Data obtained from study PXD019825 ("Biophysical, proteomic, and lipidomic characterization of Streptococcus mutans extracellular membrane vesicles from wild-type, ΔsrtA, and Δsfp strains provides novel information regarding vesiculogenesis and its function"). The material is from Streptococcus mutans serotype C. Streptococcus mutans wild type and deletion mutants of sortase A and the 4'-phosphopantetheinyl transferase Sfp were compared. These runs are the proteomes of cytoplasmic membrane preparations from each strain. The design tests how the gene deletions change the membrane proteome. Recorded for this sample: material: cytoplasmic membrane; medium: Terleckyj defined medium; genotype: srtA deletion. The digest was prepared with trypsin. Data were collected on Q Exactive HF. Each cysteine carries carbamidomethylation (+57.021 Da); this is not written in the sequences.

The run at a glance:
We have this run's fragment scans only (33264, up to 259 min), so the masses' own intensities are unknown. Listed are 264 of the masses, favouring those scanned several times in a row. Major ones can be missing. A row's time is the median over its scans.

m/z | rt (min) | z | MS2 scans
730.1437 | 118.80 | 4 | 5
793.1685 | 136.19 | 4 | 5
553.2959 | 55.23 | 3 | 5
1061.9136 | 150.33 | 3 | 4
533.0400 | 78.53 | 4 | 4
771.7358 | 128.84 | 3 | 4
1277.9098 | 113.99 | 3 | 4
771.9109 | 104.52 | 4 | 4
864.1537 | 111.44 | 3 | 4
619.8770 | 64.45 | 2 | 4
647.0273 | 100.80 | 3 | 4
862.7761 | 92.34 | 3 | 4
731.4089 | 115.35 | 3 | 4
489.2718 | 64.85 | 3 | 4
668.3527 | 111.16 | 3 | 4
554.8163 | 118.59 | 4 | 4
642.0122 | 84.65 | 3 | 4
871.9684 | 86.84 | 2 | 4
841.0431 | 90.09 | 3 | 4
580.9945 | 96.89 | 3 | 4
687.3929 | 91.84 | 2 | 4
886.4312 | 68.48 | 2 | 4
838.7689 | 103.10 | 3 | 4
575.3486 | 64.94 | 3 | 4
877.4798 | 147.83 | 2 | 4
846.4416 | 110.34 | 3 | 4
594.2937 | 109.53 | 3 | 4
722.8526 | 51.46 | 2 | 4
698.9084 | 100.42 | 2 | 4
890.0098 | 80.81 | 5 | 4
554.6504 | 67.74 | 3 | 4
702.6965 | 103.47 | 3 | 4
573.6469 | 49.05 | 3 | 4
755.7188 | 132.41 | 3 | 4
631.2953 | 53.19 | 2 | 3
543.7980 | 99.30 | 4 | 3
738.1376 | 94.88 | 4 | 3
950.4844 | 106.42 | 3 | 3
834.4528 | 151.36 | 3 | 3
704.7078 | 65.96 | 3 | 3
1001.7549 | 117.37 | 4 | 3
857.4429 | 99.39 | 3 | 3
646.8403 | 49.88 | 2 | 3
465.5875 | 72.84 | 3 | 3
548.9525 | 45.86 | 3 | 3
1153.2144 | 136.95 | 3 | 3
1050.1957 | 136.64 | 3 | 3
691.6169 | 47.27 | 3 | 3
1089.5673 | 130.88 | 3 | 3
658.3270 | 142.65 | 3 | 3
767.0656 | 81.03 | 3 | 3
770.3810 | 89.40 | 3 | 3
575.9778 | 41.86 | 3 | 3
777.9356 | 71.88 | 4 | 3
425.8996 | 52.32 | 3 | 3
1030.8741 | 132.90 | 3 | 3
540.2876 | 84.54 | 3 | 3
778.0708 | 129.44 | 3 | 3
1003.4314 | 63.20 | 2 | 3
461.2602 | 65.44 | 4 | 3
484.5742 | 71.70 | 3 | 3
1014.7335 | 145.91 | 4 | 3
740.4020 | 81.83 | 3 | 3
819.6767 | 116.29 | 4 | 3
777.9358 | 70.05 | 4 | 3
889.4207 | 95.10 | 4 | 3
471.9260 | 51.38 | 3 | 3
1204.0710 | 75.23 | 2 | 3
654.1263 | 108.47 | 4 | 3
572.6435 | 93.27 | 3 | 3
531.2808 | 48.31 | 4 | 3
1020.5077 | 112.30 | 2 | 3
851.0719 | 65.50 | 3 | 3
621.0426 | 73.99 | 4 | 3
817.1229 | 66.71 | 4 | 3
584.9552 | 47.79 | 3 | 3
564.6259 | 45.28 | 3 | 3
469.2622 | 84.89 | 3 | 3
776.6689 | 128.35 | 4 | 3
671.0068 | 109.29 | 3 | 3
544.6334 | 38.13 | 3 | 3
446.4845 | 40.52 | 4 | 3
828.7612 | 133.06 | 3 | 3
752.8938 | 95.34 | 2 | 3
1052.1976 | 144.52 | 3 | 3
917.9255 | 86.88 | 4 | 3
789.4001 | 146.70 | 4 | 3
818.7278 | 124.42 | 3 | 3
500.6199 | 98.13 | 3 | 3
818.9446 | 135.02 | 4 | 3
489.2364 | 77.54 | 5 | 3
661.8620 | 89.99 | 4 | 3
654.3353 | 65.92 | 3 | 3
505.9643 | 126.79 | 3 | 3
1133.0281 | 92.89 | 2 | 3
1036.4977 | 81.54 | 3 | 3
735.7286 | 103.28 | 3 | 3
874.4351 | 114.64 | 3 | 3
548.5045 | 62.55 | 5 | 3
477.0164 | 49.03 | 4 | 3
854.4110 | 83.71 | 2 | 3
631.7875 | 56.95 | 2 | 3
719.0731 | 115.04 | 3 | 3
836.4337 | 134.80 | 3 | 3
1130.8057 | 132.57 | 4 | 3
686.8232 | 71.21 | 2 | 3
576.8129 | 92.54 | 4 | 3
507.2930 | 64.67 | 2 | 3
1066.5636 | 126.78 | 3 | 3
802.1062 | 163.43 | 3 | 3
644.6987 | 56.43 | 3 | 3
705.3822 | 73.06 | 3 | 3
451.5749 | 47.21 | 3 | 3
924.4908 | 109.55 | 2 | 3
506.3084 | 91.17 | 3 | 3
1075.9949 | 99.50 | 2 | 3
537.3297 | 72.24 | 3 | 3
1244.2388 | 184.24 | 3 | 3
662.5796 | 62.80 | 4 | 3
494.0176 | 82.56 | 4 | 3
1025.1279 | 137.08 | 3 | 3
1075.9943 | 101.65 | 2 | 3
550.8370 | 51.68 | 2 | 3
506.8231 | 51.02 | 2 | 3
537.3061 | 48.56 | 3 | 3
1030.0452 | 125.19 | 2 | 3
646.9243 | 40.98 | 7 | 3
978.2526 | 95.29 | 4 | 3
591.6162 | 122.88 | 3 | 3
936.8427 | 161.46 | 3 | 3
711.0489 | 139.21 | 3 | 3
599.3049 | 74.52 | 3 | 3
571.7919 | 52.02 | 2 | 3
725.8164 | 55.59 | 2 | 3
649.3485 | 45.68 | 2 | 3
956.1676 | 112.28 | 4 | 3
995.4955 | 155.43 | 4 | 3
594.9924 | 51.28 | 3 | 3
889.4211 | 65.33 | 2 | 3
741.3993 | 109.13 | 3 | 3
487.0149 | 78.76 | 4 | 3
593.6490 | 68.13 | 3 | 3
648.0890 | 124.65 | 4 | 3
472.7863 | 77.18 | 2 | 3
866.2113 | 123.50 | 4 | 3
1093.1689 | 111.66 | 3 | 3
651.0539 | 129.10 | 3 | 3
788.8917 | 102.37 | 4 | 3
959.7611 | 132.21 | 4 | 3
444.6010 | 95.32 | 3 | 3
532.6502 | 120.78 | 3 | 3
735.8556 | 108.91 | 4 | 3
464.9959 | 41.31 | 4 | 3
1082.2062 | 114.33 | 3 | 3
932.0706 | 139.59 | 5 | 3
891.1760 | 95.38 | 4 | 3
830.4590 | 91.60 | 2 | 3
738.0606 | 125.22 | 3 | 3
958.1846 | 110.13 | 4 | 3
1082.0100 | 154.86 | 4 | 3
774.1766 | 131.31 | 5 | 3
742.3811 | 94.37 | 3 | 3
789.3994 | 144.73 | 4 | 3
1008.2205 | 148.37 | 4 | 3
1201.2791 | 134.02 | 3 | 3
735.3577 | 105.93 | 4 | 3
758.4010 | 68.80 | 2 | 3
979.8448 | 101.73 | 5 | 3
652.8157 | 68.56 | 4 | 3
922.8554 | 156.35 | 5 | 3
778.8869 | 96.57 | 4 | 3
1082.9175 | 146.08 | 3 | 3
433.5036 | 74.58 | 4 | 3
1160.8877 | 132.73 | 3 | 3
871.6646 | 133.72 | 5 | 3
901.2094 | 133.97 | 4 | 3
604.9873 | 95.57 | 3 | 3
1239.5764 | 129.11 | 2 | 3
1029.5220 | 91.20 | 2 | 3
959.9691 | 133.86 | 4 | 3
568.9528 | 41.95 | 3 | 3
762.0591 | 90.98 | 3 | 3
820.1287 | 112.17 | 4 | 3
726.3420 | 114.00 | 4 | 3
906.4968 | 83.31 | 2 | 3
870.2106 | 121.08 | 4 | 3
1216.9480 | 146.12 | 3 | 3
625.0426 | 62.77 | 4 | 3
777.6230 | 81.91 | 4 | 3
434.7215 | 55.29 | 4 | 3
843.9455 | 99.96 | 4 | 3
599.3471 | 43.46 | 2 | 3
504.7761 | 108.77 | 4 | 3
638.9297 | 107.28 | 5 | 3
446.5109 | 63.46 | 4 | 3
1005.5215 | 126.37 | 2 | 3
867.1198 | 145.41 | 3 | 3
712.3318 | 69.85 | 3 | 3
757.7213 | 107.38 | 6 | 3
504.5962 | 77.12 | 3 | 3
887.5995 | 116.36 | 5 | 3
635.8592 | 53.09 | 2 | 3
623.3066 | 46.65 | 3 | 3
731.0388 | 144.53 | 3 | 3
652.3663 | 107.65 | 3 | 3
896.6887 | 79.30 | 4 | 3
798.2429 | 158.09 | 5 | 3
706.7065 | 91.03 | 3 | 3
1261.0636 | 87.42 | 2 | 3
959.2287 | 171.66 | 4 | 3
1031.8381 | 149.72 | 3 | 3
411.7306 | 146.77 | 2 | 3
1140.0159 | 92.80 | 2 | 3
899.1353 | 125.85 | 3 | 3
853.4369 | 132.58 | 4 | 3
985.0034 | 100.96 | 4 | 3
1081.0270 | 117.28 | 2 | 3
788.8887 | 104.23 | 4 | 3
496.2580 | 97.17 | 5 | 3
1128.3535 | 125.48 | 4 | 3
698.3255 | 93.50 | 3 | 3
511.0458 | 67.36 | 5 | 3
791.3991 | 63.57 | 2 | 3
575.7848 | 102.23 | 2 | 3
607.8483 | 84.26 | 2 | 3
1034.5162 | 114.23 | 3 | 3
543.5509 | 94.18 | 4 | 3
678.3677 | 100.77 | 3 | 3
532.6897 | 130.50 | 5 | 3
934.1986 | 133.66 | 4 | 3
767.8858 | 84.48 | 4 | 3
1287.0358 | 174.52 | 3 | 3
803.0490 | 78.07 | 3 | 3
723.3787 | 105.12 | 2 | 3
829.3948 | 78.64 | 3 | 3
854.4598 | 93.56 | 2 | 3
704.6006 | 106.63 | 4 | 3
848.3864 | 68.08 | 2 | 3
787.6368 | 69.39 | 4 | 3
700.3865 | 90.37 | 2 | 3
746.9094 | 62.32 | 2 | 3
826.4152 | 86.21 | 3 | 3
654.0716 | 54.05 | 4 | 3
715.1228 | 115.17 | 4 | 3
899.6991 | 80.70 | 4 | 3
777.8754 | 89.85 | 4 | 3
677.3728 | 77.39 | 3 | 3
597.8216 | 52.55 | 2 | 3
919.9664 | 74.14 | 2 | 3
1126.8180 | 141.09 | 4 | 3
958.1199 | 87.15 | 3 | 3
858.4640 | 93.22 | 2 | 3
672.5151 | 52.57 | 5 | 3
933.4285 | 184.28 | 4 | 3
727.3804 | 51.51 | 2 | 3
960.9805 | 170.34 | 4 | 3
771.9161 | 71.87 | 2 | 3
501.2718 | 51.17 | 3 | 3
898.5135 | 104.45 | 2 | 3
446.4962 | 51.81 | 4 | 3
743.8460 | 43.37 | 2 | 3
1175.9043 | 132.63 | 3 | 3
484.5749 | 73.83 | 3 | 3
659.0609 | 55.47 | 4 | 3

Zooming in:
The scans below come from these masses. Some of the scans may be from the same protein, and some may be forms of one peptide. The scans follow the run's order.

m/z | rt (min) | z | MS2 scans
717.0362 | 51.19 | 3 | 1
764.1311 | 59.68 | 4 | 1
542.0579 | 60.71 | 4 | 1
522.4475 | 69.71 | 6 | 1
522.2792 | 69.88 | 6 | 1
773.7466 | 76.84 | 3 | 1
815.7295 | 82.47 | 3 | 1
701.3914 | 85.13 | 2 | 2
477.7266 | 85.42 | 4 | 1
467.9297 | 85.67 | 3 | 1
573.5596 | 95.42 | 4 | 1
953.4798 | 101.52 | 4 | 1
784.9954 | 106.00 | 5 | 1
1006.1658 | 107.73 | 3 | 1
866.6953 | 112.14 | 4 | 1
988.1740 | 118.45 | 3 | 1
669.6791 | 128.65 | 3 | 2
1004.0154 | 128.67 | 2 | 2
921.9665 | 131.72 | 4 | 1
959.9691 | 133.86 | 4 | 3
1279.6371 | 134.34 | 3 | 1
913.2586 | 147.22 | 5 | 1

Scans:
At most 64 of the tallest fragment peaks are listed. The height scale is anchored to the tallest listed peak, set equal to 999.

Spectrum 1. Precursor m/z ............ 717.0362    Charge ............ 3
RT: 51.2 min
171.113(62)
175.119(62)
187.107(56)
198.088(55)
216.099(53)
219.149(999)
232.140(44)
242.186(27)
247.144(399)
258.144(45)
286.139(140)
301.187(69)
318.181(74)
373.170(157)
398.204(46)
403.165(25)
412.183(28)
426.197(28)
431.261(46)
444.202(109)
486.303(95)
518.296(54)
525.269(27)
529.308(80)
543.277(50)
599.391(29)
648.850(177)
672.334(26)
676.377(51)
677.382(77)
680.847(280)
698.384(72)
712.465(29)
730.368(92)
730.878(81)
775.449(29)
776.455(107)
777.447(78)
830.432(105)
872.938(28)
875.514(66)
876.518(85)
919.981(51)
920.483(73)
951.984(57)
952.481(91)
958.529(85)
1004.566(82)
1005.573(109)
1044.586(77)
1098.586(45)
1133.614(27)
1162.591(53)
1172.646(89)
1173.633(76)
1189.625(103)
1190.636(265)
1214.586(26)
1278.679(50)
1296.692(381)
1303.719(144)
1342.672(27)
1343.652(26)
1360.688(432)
Ranked matches: {"FVASGIDVPTGM(ox)KNPTSGNLK": 0.90}
Protein: Phospho-2-dehydro-3-deoxyheptonate aldolase (aroG, Q8DSF2)
Annotated peaks: int. VA at 171.113 | int. ASG-H2O at 198.088 | int. ASG at 216.099 | a2 at 219.149 | y2-H2O at 242.186 | b2 at 247.144 | int. VAS at 258.144 | int. GID at 286.139 | b3 at 318.181 | int. SGID at 373.170 | int. PTGM(ox) at 403.165 | y4 at 431.261 | y5 at 518.296 | y13-CH4SO++ at 648.850 | b7-H2O at 672.334 | y13++ at 680.847 | y7-H2O at 698.384 | y8 at 830.432 | y17++ at 872.938 | y19-CH4SO++ at 919.981 | y19-CH4SO++ isotope at 920.483 | y19++ at 951.984 | y19++ isotope at 952.481 | y9 at 958.529 | y11-CH4SO at 1098.586 | y11 at 1162.591 | y13-CH4SO at 1296.692 | y13-H2O at 1342.672 | y13-NH3 at 1343.652 | y13 at 1360.688

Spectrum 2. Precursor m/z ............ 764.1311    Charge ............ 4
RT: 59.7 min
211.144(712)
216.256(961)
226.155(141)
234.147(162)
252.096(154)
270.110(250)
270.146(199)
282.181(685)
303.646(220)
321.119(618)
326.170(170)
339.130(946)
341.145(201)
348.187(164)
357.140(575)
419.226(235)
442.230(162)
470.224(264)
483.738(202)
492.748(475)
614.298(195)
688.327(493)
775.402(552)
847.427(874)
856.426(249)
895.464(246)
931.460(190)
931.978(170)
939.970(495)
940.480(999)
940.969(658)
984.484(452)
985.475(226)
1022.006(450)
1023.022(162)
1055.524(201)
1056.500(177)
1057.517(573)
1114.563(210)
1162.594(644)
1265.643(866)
Ranked matches: {"EASSIGADPIAYPKEQMPLAHSNNIANSK": 0.90}
Protein: Uncharacterized protein (SMU_501, Q8DVI7)
Annotated peaks: y2 at 234.147 | b3-H2O at 270.110 | int. PIA at 282.181 | int. DPI at 326.170 | int. GADP at 341.145 | y3 at 348.187 | b4-H2O at 357.140 | y4 at 419.226 | b5-H2O at 470.224 | y9-H2O++ at 483.738 | y9++ at 492.748 | int. PKEQM at 614.298 | y8 at 847.427 | y17-NH3++ at 931.460 | y17++ at 939.970 | y17++ isotope at 940.480 | y9 at 984.484 | y10 at 1055.524 | y12 at 1265.643

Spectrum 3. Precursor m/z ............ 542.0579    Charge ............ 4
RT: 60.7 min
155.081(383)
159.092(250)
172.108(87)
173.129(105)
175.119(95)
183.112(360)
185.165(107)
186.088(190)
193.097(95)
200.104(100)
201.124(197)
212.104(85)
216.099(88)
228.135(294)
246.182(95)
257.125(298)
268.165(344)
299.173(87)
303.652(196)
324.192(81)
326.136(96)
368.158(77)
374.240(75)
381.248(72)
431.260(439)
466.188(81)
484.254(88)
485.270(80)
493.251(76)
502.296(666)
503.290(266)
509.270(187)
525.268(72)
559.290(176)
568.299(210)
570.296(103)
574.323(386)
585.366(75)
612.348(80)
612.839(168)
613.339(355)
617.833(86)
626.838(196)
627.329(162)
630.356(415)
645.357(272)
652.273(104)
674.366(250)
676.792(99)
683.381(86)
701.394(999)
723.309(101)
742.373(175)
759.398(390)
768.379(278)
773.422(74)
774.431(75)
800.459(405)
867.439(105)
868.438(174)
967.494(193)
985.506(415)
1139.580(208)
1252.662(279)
Ranked matches: {"EKYHVQTVPGLLVAQAGQVK": 0.99}
Protein: Conjugal transfer protein TraF (traF, A0AAX1K2F8)
Annotated peaks: int. PG at 155.081 | int. AQ-CO at 172.108 | int. TV-CO at 173.129 | int. TV-H2O at 183.112 | int. GQ at 186.088 | int. AQ at 200.104 | int. TV at 201.124 | int. VQ at 228.135 | y2 at 246.182 | int. QAG at 257.125 | int. PGL at 268.165 | int. VAQ at 299.173 | y3 at 374.240 | int. PGLL at 381.248 | y4 at 431.260 | b8-H2O++ at 484.254 | y5-NH3 at 485.270 | b8++ at 493.251 | y5 at 502.296 | b10++ at 570.296 | b11-H2O++ at 617.833 | b11++ at 626.838 | y6 at 630.356 | b12-H2O++ at 674.366 | b12++ at 683.381 | y7 at 701.394 | y8 at 800.459 | b7-H2O at 868.438 | b8-H2O at 967.494 | b8 at 985.506 | b10 at 1139.580 | b11 at 1252.662

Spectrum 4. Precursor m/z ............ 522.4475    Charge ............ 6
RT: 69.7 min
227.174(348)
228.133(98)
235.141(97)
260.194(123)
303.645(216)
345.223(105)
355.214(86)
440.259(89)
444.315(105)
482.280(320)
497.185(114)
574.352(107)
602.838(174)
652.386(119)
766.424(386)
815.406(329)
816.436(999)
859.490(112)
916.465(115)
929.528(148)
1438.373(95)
Ranked matches: {"TN(deam)GDGYKGLIHQPNTSKLPDLINGIHAVR": 0.45, "TNGDGYKGLIHQPNTSKLPDLINGIHAVR picked at isotope +1": 0.10, "TNGDGYKGLIHQPN(deam)TSKLPDLINGIHAVR": 0.05, "none of these": 0.40}
The extra dalton could be deamidation or an isotope peak.
Protein: Phospho-2-dehydro-3-deoxyheptonate aldolase (aroG, Q8DSF2), if the peptide is right
Annotated peaks under the best match: y3 at 345.223 | y8++ at 440.259 | y4 at 482.280 | y11++ at 602.838 | y6 at 652.386 | y7 at 766.424

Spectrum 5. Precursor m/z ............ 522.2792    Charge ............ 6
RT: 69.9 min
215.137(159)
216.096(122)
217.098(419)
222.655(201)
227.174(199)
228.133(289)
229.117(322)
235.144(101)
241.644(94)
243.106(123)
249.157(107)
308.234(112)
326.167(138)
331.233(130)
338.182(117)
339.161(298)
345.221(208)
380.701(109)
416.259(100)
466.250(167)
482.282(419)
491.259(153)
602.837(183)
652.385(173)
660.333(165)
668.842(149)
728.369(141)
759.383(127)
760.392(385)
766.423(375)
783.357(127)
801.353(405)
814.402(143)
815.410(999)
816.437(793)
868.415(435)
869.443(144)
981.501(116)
Ranked matches: {"TNGDGYKGLIHQPNTSKLPDLINGIHAVR": 0.60, "none of these": 0.40}
Protein: Phospho-2-dehydro-3-deoxyheptonate aldolase (aroG, Q8DSF2), if the peptide is right
Annotated peaks: b2 at 216.096 | y4++ at 241.644 | y3 at 345.221 | y4 at 482.282 | y11++ at 602.837 | y6 at 652.385 | y7 at 766.423

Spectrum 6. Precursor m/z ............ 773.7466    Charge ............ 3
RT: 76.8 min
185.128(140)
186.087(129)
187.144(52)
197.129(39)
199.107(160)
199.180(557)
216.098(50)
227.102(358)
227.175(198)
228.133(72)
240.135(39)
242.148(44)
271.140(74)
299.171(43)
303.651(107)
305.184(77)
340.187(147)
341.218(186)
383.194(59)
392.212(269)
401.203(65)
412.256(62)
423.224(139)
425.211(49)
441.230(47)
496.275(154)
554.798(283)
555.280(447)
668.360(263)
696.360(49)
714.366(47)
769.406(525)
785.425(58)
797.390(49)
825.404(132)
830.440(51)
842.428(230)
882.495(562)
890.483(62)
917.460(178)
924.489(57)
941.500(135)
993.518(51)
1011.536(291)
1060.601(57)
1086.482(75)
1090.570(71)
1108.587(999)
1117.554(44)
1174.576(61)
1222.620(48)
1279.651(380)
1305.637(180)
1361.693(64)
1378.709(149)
Ranked matches: {"IINASSQAGVVGNPELTLYSGTK": 0.99}
Protein: diacetyl reductase [(S)-acetoin forming] (IGS65_001740, A0AAX1K4C2)
Annotated peaks: int. NA at 186.087 | int. PE-CO at 199.107 | a2 at 199.180 | int. SQ at 216.098 | int. PE at 227.102 | b2 at 227.175 | int. IN at 228.133 | int. VGN at 271.140 | int. INA at 299.171 | y3 at 305.184 | int. PEL at 340.187 | b3 at 341.218 | y4 at 392.212 | b4 at 412.256 | y10++ at 554.798 | y5 at 555.280 | y6 at 668.360 | b7-H2O at 696.360 | b7 at 714.366 | y7 at 769.406 | b8 at 785.425 | b9-NH3 at 825.404 | b9 at 842.428 | y8 at 882.495 | b10-NH3 at 924.489 | b10 at 941.500 | y9-H2O at 993.518 | y9 at 1011.536 | y10-H2O at 1090.570 | y10 at 1108.587 | y11 at 1222.620 | y12 at 1279.651 | y13-NH3 at 1361.693 | y13 at 1378.709

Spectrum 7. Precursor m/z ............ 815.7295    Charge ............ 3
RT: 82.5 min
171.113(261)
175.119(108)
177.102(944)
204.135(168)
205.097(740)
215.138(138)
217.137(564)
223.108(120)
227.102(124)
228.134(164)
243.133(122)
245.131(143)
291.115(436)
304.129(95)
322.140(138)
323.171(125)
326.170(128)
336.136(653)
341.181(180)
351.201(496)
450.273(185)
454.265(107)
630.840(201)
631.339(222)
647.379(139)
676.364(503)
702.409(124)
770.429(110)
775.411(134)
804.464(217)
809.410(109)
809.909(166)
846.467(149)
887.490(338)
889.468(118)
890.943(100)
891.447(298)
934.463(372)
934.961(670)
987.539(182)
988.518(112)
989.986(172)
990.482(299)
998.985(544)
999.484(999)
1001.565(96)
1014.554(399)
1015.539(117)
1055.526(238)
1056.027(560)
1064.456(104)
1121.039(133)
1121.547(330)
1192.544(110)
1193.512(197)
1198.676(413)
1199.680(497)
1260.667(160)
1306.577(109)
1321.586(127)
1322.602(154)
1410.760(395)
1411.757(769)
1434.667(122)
Ranked matches: {"GFMIESYLEDGRQDKPEVFGK": 0.99}
Protein: Phospho-2-dehydro-3-deoxyheptonate aldolase (aroG, Q8DSF2)
Annotated peaks: a2 at 177.102 | y2 at 204.135 | b2 at 205.097 | int. PEV at 326.170 | b3 at 336.136 | int. DKP at 341.181 | y3 at 351.201 | y4 at 450.273 | int. KPEV at 454.265 | y11++ at 630.840 | y11++ isotope at 631.339 | y6 at 676.364 | y7 at 804.464 | y14++ at 809.410 | y14++ isotope at 809.909 | y15++ at 890.943 | y16++ at 934.463 | y16++ isotope at 934.961 | y17-H2O++ at 989.986 | y17-NH3++ at 990.482 | y17++ at 998.985 | y17++ isotope at 999.484 | y18++ at 1055.526 | y18++ isotope at 1056.027 | y19++ at 1121.039 | b19++ at 1121.547 | y11 at 1260.667
Another precursor seems to contribute: VATSIYGTIKPDPTLGQTIEIAR (3+, m/z 815.45): b2 at 171.113 | y1 at 175.119 | y6 at 702.409 | y8 at 887.490 | y11 at 1198.676 | y13 at 1410.760

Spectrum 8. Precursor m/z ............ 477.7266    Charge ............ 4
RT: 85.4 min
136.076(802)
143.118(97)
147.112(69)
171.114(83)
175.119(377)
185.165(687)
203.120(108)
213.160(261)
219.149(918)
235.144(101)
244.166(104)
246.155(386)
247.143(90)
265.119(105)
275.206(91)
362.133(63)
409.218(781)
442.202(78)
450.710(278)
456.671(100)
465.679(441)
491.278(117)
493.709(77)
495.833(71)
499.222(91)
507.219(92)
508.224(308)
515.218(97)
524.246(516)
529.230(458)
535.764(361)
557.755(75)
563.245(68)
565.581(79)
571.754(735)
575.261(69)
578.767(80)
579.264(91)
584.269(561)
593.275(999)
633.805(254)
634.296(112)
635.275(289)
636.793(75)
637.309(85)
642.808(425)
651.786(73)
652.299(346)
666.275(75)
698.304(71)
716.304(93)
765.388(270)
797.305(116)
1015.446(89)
Ranked matches: no peptide assigned

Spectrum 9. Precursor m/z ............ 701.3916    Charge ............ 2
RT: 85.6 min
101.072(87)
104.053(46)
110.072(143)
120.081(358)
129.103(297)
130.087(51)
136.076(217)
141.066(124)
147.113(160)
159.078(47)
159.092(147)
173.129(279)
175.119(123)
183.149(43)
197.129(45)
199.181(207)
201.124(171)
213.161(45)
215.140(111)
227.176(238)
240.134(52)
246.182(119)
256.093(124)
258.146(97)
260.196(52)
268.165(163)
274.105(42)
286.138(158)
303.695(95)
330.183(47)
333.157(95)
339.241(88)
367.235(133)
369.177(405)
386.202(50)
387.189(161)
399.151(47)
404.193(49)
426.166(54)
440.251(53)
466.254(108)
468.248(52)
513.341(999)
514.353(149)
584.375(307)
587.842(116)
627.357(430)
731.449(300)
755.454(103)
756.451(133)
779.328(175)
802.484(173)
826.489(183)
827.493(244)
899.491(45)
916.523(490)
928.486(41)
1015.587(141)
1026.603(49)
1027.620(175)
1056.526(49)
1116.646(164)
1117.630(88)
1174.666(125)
Ranked matches: {"DGITVNAFAPGIVK": 0.99}
Protein: diacetyl reductase [(S)-acetoin forming] (IGS65_001740, A0AAX1K4C2)
Annotated peaks: imm. F at 120.081 | y1-H2O at 129.103 | y1-NH3 at 130.087 | y1 at 147.113 | int. TV-CO at 173.129 | int. IT-H2O at 197.129 | int. TV at 201.124 | int. IV at 213.161 | int. IT at 215.140 | y2 at 246.182 | a3 at 258.146 | int. PGI at 268.165 | b3 at 286.138 | int. NAF at 333.157 | int. PGIV at 367.235 | b4-H2O at 369.177 | int. TVNA at 386.202 | b4 at 387.189 | int. NAFA at 404.193 | b5-H2O at 468.248 | y5 at 513.341 | y6 at 584.375 | y7 at 731.449 | y8 at 802.484 | y9-NH3 at 899.491 | y9 at 916.523 | y10 at 1015.587 | y11 at 1116.646

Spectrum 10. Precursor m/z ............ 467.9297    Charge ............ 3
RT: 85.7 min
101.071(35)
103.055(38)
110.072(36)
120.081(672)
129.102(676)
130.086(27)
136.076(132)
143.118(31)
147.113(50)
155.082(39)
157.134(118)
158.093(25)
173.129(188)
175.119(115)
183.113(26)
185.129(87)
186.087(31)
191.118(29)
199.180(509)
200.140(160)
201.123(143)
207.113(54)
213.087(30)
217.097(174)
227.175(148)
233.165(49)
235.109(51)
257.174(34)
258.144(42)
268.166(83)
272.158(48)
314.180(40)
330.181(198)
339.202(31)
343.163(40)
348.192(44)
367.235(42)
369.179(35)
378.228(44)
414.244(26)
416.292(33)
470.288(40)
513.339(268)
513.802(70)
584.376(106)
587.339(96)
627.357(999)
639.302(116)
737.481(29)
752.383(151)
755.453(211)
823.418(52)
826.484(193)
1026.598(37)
Same neutral mass as scan 9, at another charge and at about the same time. Recurring here: that scan's y1, y5 and y6.
Ranked matches: {"DGITVNAFAPGIVK": 0.90}
Protein: diacetyl reductase [(S)-acetoin forming] (IGS65_001740, A0AAX1K4C2)
Annotated peaks: imm. F at 120.081 | y1-H2O at 129.102 | y1-NH3 at 130.086 | y1 at 147.113 | y5++ at 257.174 | a3 at 258.144 | b4-H2O at 369.179 | y4 at 416.292 | y5 at 513.339 | y6 at 584.376

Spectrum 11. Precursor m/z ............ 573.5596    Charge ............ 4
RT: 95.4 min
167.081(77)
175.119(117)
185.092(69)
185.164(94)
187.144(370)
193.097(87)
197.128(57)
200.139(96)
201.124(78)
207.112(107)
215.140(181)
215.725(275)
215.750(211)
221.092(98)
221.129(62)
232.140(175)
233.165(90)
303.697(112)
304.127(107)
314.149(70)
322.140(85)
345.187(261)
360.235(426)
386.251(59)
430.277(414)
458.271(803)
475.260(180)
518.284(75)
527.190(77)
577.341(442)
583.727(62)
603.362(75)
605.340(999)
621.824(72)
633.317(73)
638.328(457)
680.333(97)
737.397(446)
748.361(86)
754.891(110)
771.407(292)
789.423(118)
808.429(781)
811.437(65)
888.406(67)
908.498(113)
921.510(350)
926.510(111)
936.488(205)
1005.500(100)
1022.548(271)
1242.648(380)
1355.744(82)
Ranked matches: {"RSTIFPSFIGYTIAVYDGRK": 0.99}
Protein: Small ribosomal subunit protein uS19 (rpsS, A0AAX1K100)
Annotated peaks: int. PS-H2O at 167.081 | int. PS at 185.092 | int. TI-CO at 187.144 | int. GY-CO at 193.097 | int. TI-H2O at 197.128 | int. TI at 215.140 | int. GY at 221.092 | b4-NH3++ at 221.129 | int. GYT-H2O at 304.127 | int. GYT at 322.140 | b3 at 345.187 | y3 at 360.235 | a4 at 430.277 | b4 at 458.271 | y4 at 475.260 | a5 at 577.341 | b5 at 605.340 | y11++ at 621.824 | y5 at 638.328 | y6 at 737.397 | b7-H2O at 771.407 | b7 at 789.423 | y7 at 808.429 | a8 at 908.498 | y8 at 921.510 | b8 at 936.488 | y9 at 1022.548 | y11 at 1242.648 | y12 at 1355.744

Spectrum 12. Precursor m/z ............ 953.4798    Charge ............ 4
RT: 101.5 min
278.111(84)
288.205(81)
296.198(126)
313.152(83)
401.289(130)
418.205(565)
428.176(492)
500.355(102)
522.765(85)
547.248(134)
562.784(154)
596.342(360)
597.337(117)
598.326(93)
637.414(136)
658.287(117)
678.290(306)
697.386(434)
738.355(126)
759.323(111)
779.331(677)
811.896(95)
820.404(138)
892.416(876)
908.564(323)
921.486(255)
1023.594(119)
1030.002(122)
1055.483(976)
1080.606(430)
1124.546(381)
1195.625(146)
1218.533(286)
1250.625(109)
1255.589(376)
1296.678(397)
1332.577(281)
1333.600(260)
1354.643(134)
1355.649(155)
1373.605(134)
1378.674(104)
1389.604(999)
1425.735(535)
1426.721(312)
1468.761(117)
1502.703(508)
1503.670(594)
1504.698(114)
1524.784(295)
Ranked matches: {"VMLNALHAAQNSQNFIYNGAEVETDGN(deam)SLAHVILR": 0.90}
Protein: Phospho-2-dehydro-3-deoxyheptonate aldolase (aroG, Q8DSF2)
Annotated peaks: y2 at 288.205 | y3 at 401.289 | y4 at 500.355 | y11++ at 598.326 | y5 at 637.414 | b14-NH3++ at 738.355 | b15-NH3++ at 811.896 | b15++ at 820.404 | y8 at 908.564 | b9 at 921.486 | y9 at 1023.594 | y19++ at 1030.002 | y10 at 1080.606 | y11 at 1195.625 | b12 at 1250.625 | y12 at 1296.678 | b13 at 1378.674 | y13 at 1425.735 | y14 at 1524.784

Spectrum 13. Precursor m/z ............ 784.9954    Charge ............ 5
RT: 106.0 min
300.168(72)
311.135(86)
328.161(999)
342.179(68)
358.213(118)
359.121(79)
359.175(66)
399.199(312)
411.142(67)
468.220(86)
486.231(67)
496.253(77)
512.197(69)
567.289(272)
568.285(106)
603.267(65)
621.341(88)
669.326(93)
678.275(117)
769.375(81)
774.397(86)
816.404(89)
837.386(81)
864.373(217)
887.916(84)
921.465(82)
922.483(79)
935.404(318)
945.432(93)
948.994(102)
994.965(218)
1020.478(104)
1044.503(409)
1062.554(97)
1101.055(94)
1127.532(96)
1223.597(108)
Ranked matches: {"LIQQYENMNLINPFIVVDTNHDNSGKNYLEQVR picked at isotope +2": 0.50, "none of these": 0.50}
Protein: Phospho-2-dehydro-3-deoxyheptonate aldolase (aroG, Q8DSF2), if the peptide is right
Annotated peaks: int. MNL at 359.175 | y14++ at 837.386 | y15++ at 887.916 | y7 at 921.465 | y16++ at 945.432 | y17++ at 994.965 | b8 at 1020.478 | y18++ at 1044.503 | y19++ at 1101.055

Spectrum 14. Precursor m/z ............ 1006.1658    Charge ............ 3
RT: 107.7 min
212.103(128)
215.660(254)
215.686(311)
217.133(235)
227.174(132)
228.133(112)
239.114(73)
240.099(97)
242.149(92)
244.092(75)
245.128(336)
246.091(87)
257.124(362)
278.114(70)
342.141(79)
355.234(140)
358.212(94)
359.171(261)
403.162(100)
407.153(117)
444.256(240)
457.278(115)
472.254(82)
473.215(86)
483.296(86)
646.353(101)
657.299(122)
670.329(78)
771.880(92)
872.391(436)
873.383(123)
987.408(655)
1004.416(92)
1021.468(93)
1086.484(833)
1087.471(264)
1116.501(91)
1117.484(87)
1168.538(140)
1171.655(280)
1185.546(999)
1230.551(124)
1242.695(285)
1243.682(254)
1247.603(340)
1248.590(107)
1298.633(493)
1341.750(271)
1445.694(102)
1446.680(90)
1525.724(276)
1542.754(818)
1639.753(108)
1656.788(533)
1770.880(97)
Ranked matches: {"LIQQYENMNLINPFIVVDTNHDNSGK": 0.99}
Protein: Phospho-2-dehydro-3-deoxyheptonate aldolase (aroG, Q8DSF2)
Annotated peaks: int. NP at 212.103 | int. PF-CO at 217.133 | b2 at 227.174 | int. NL at 228.133 | int. IQ at 242.149 | int. EN at 244.092 | int. PF at 245.128 | int. NM at 246.091 | int. QQ at 257.124 | b3 at 355.234 | int. PFI at 358.212 | int. MNL at 359.171 | int. YEN at 407.153 | int. PFIV at 457.278 | int. INPF at 472.254 | int. NMNL at 473.215 | b4 at 483.296 | b5 at 646.353 | y6 at 657.299 | y14++ at 771.880 | y8 at 872.391 | y9 at 987.408 | y10 at 1086.484 | b9-H2O at 1116.501 | b9-NH3 at 1117.484 | y11-NH3 at 1168.538 | y11 at 1185.546 | b10 at 1247.603 | y12 at 1298.633 | y13 at 1445.694 | y14-NH3 at 1525.724 | y14 at 1542.754 | y15-NH3 at 1639.753 | y15 at 1656.788

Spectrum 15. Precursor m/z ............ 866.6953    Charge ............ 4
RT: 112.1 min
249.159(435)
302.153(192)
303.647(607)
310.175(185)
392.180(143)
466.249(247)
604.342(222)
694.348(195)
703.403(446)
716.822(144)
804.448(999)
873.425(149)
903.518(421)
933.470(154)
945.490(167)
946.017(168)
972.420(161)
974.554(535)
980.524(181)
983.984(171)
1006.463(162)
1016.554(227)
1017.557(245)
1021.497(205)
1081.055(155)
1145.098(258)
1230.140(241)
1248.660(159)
Ranked matches: {"IGMLDYNAQAVQEAAASISKEDALAVTVDVSKR": 0.90}
Protein: diacetyl reductase [(S)-acetoin forming] (IGS65_001740, A0AAX1K4C2)
Annotated peaks: b3 at 302.153 | int. LDY at 392.180 | y5 at 604.342 | y6 at 703.403 | y7 at 804.448 | y8 at 903.518 | y9 at 974.554 | y19++ at 980.524 | b9 at 1006.463

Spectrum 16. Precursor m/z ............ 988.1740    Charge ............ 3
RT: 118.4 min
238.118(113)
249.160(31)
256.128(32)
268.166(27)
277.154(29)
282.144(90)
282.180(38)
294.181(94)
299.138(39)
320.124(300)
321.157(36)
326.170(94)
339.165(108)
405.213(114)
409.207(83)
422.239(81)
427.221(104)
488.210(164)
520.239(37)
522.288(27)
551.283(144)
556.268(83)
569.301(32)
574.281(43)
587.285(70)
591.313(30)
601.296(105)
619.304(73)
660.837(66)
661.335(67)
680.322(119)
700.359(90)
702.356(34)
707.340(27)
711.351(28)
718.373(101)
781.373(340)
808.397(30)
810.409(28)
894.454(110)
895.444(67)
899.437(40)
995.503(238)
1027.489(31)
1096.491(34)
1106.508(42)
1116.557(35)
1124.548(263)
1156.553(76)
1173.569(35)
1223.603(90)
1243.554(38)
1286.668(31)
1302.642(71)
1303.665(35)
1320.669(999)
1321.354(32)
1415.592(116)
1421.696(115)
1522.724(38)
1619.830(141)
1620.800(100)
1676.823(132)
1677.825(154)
Ranked matches: {"FGDLSVVVNNAGLGPTTPVETITEEQFK": 0.99}
Protein: diacetyl reductase [(S)-acetoin forming] (IGS65_001740, A0AAX1K4C2)
Annotated peaks: int. GPT-H2O at 238.118 | int. GPT at 256.128 | int. LGP at 268.166 | y2-NH3 at 277.154 | y2 at 294.181 | b3 at 320.124 | int. PVE at 326.170 | y3-NH3 at 405.213 | y3 at 422.239 | int. TPVE at 427.221 | b5 at 520.239 | y4 at 551.283 | a6 at 591.313 | b6-H2O at 601.296 | b6 at 619.304 | y11++ at 660.837 | y11++ isotope at 661.335 | y5 at 680.322 | b7-H2O at 700.359 | y12-H2O++ at 702.356 | y12++ at 711.351 | b7 at 718.373 | y6 at 781.373 | y14++ at 810.409 | y7 at 894.454 | y8 at 995.503 | b11 at 1116.557 | y9 at 1124.548 | b12-NH3 at 1156.553 | b12 at 1173.569 | y10 at 1223.603 | b13 at 1286.668 | y11-H2O at 1302.642 | y11-NH3 at 1303.665 | y11 at 1320.669 | y12 at 1421.696 | y14 at 1619.830 | y15 at 1676.823 | y15 isotope at 1677.825

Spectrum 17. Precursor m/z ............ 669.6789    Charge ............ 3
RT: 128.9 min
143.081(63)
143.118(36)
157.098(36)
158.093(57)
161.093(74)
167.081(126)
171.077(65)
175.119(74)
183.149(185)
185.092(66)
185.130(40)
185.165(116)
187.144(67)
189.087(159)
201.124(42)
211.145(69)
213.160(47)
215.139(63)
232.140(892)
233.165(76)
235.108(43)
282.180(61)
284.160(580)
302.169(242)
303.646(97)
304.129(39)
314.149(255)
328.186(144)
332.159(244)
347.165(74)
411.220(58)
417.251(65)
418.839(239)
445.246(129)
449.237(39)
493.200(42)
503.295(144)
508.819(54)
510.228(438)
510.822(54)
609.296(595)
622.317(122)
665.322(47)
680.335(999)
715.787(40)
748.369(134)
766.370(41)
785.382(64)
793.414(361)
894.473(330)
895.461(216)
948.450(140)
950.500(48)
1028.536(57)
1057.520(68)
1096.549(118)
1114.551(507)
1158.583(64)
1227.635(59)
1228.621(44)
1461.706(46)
Ranked matches: {"STIFPSFIGYTIAVYDGR": 0.99}
Protein: Small ribosomal subunit protein uS19 (rpsS, A0AAX1K100)
Annotated peaks: int. PS-CO at 157.098 | y1-NH3 at 158.093 | a2 at 161.093 | int. PS-H2O at 167.081 | b2-H2O at 171.077 | y1 at 175.119 | int. PS at 185.092 | int. IA at 185.130 | int. TI-CO at 187.144 | b2 at 189.087 | int. TI at 215.139 | y2 at 232.140 | int. SF at 235.108 | b3-H2O at 284.160 | b3 at 302.169 | y6-NH3++ at 332.159 | y3 at 347.165 | int. IFPS at 445.246 | b4 at 449.237 | y4-NH3 at 493.200 | y4 at 510.228 | y5 at 609.296 | y6 at 680.335 | y7 at 793.414 | y8 at 894.473 | b9 at 950.500 | y9 at 1057.520 | y10-H2O at 1096.549 | y10 at 1114.551 | y11 at 1227.635

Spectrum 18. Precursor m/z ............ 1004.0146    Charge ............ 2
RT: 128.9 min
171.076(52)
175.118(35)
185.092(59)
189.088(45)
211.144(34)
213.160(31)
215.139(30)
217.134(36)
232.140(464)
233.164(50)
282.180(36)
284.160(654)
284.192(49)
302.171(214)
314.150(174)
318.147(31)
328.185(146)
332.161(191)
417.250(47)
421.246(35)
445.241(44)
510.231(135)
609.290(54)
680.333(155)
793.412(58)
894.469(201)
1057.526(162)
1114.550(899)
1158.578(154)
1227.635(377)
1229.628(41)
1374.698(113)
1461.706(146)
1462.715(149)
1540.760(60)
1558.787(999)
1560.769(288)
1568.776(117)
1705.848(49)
Same neutral mass as scan 17, at another charge and at about the same time. Recurring here: that scan's y4, y5, y6, y7, y8, y9, y10 and y11.
Ranked matches: {"STIFPSFIGYTIAVYDGR": 0.99}
Protein: Small ribosomal subunit protein uS19 (rpsS, A0AAX1K100)
Annotated peaks: b2-H2O at 171.076 | y1 at 175.118 | int. PS at 185.092 | b2 at 189.088 | int. TI at 215.139 | y2 at 232.140 | b3-H2O at 284.160 | b3 at 302.171 | int. FPS-H2O at 314.150 | int. FPS at 332.161 | int. IFPS at 445.241 | y4 at 510.231 | y5 at 609.290 | y6 at 680.333 | y7 at 793.412 | y8 at 894.469 | y9 at 1057.526 | y10 at 1114.550 | y11 at 1227.635 | y12 at 1374.698 | y14-H2O at 1540.760 | y14 at 1558.787 | y15 at 1705.848

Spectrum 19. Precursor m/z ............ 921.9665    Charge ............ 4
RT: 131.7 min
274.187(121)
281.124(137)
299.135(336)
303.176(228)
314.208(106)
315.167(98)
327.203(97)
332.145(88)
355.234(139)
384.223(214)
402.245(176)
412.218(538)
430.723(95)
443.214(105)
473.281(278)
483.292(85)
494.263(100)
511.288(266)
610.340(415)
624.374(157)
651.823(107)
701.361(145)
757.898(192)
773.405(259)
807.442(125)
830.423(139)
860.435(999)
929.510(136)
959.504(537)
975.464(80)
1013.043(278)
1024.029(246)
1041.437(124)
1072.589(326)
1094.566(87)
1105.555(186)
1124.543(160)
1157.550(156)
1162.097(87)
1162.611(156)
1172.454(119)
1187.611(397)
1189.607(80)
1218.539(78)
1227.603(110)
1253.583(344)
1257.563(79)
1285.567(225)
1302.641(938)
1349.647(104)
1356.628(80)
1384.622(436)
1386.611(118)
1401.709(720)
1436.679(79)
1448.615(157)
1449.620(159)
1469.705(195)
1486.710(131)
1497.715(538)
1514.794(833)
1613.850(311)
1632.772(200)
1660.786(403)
Ranked matches: {"VITETGLTTADEMLYPSNLVLVDDLVSYHAVGAR + a sodium ion in place of a proton (+21.982 Da) (site open)": 0.90}
Protein: Phospho-2-dehydro-3-deoxyheptonate aldolase (aroG, Q8DSF2)
Annotated peaks: int. PSN-H2O at 281.124 | int. PSN at 299.135 | y3 at 303.176 | b3 at 314.208 | int. SNL at 315.167 | int. NLV at 327.203 | int. TET at 332.145 | y4 at 402.245 | int. PSNL at 412.218 | y8++ at 430.723 | int. LVDD at 443.214 | y5 at 473.281 | int. PSNLV at 511.288 | y6 at 610.340 | int. PSNLVL at 624.374 | y12++ at 651.823 | y13++ at 701.361 | y14++ at 757.898 | y7 at 773.405 | y15++ at 807.442 | y8 at 860.435 | y9 at 959.504 | y19++ at 1013.043 | y10 at 1072.589 | y20++ at 1094.566 | b11 at 1124.543 | y11 at 1187.611 | b12 at 1253.583 | y12 at 1302.641 | y24++ at 1349.647 | a13 at 1356.628 | b13 at 1384.622 | y13 at 1401.709 | a14 at 1469.705 | b14 at 1497.715 | y14 at 1514.794 | y15 at 1613.850 | a15 at 1632.772 | b15 at 1660.786

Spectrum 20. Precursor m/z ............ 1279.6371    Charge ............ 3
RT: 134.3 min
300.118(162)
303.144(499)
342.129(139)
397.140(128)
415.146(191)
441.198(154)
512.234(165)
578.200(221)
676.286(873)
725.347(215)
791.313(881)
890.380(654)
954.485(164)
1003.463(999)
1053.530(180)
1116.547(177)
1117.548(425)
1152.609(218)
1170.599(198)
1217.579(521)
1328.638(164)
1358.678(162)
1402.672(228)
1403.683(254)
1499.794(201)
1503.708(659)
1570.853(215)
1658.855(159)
Ranked matches: {"LSKPEDVANVVSFLASPDSDYVTGQTILVDGGMQFH": 0.90}
Protein: diacetyl reductase [(S)-acetoin forming] (IGS65_001740, A0AAX1K4C2)
Annotated peaks: int. SPD at 300.118 | y2 at 303.144 | int. PED at 342.129 | int. PDSD at 415.146 | int. PEDV at 441.198 | int. PEDVA at 512.234 | y6 at 676.286 | y7 at 791.313 | y8 at 890.380 | b9 at 954.485 | y9 at 1003.463 | y10 at 1116.547 | b11 at 1152.609 | y12-NH3 at 1328.638 | y13 at 1402.672 | y13 isotope at 1403.683 | b14 at 1499.794 | y14 at 1503.708 | b15 at 1570.853

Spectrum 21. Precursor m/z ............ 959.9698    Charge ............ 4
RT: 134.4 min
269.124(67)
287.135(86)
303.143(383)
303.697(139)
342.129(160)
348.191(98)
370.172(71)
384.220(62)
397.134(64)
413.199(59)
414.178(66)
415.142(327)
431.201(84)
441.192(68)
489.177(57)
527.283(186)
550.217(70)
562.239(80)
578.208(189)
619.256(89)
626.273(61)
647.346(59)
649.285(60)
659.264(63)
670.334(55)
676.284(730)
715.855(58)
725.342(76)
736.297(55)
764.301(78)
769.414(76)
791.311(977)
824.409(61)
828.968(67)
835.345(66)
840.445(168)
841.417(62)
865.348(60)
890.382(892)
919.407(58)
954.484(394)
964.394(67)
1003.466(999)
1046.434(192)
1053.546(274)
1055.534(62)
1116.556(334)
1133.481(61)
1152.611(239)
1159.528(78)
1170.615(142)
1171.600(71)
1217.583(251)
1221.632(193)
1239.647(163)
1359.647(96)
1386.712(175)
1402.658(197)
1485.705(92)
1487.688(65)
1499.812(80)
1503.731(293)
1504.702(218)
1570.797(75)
The same neutral mass as scan 20, in a different charge state and at about the same time. Recurring here: that scan's y2, y6, y7, y8, y9, y10, y13 and y14.
Ranked matches: {"LSKPEDVANVVSFLASPDSDYVTGQTILVDGGMQFH": 0.99}
Protein: diacetyl reductase [(S)-acetoin forming] (IGS65_001740, A0AAX1K4C2)
Annotated peaks: int. TGQ-H2O at 269.124 | int. TGQ at 287.135 | y2 at 303.143 | int. PED at 342.129 | int. SFL at 348.191 | int. VANV at 384.220 | y3-NH3 at 414.178 | int. PDSD at 415.142 | y3 at 431.201 | int. PEDV at 441.192 | b10++ at 527.283 | y4 at 562.239 | int. PDSDY at 578.208 | y5 at 619.256 | int. PEDVAN at 626.273 | y6-NH3 at 659.264 | b6 at 670.334 | y6 at 676.284 | b7 at 769.414 | y7 at 791.311 | b8 at 840.445 | y8 at 890.382 | b9 at 954.484 | y9 at 1003.466 | b10 at 1053.546 | y10 at 1116.556 | b11 at 1152.611 | y11 at 1217.583 | b12-H2O at 1221.632 | b12 at 1239.647 | b13 at 1386.712 | y13 at 1402.658 | y14-H2O at 1485.705 | b14 at 1499.812 | y14 at 1503.731

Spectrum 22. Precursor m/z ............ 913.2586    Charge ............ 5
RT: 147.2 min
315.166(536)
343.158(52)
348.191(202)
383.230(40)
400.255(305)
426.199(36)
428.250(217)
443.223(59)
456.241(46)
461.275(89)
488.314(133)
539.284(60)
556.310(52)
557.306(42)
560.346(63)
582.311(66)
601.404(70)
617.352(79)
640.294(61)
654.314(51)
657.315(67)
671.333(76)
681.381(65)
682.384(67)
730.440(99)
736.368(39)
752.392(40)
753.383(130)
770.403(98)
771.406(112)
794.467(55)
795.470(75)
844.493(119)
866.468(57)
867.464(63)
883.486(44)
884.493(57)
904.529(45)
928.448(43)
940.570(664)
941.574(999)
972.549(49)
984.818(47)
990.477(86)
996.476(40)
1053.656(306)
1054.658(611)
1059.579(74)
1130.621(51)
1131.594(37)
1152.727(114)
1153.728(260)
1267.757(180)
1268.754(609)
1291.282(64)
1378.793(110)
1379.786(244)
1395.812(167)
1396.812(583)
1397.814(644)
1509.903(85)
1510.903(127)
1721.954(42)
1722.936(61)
Ranked matches: no confident match
Seems to contain ions of: ISNIQDVLPLLEEVLK (2+, m/z 912.03): b3 at 315.166 | b4 at 428.250 | b5 at 556.310 | y5 at 617.352 | b6 at 671.333 | b7 at 770.403 | b8 at 883.486 | y8 at 940.570 | y9 at 1053.656 | y10 at 1152.727 | y11 at 1267.757 | y12 at 1395.812

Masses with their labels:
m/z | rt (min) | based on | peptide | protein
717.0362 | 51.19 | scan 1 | FVASGIDVPTGM(ox)KNPTSGNLK | aroG
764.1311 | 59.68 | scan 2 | EASSIGADPIAYPKEQMPLAHSNNIANSK | Uncharacterized protein (Q8DVI7)
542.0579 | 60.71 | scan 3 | EKYHVQTVPGLLVAQAGQVK | traF
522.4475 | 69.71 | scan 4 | TN(deam)GDGYKGLIHQPNTSKLPDLINGIHAVR (only a guess) | aroG, if the peptide is right
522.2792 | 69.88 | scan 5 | TNGDGYKGLIHQPNTSKLPDLINGIHAVR (uncertain) | aroG, if the peptide is right
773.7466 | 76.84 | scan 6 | IINASSQAGVVGNPELTLYSGTK | diacetyl reductase [(S)-acetoin forming] (A0AAX1K4C2)
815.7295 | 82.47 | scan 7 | GFMIESYLEDGRQDKPEVFGK | aroG
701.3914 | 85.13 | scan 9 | DGITVNAFAPGIVK | diacetyl reductase [(S)-acetoin forming] (A0AAX1K4C2)
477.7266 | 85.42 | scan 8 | no label | -
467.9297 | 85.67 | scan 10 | DGITVNAFAPGIVK | diacetyl reductase [(S)-acetoin forming] (A0AAX1K4C2)
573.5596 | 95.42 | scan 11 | RSTIFPSFIGYTIAVYDGRK | rpsS
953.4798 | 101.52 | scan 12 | VMLNALHAAQNSQNFIYNGAEVETDGN(deam)SLAHVILR | aroG
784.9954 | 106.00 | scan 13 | LIQQYENMNLINPFIVVDTNHDNSGKNYLEQVR picked at isotope +2 (only a guess) | aroG, if the peptide is right
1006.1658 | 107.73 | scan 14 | LIQQYENMNLINPFIVVDTNHDNSGK | aroG
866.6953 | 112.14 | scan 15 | IGMLDYNAQAVQEAAASISKEDALAVTVDVSKR | diacetyl reductase [(S)-acetoin forming] (A0AAX1K4C2)
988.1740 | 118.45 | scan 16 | FGDLSVVVNNAGLGPTTPVETITEEQFK | diacetyl reductase [(S)-acetoin forming] (A0AAX1K4C2)
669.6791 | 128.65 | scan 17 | STIFPSFIGYTIAVYDGR | rpsS
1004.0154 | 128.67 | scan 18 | STIFPSFIGYTIAVYDGR | rpsS
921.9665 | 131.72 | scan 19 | VITETGLTTADEMLYPSNLVLVDDLVSYHAVGAR plus a sodium ion in place of a proton (+21.982 Da), site not determined | aroG
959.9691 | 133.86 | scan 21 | LSKPEDVANVVSFLASPDSDYVTGQTILVDGGMQFH | diacetyl reductase [(S)-acetoin forming] (A0AAX1K4C2)
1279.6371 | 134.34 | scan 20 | LSKPEDVANVVSFLASPDSDYVTGQTILVDGGMQFH | diacetyl reductase [(S)-acetoin forming] (A0AAX1K4C2)
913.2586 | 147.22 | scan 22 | no label | -

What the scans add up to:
- Scans 1, 7, 12, 14 and 19: 5 peptides of Phospho-2-dehydro-3-deoxyheptonate aldolase (aroG, Q8DSF2). These scans cover residues 127-160, 169-224, 245-270 and 298-318 of its 344 residues. Scans 4, 5 and 13 may belong here too.
- Scans 6, 9, 10, 15, 16, 20 and 21: 5 peptides of diacetyl reductase [(S)-acetoin forming] (IGS65_001740, A0AAX1K4C2). These scans cover residues 29-61, 75-102, 132-154, 171-184 and 219-254 of its 254 residues.
- Scans 11, 17 and 18: 2 peptides of Small ribosomal subunit protein uS19 (rpsS, A0AAX1K100). These scans cover residues 37-56 of its 92 residues.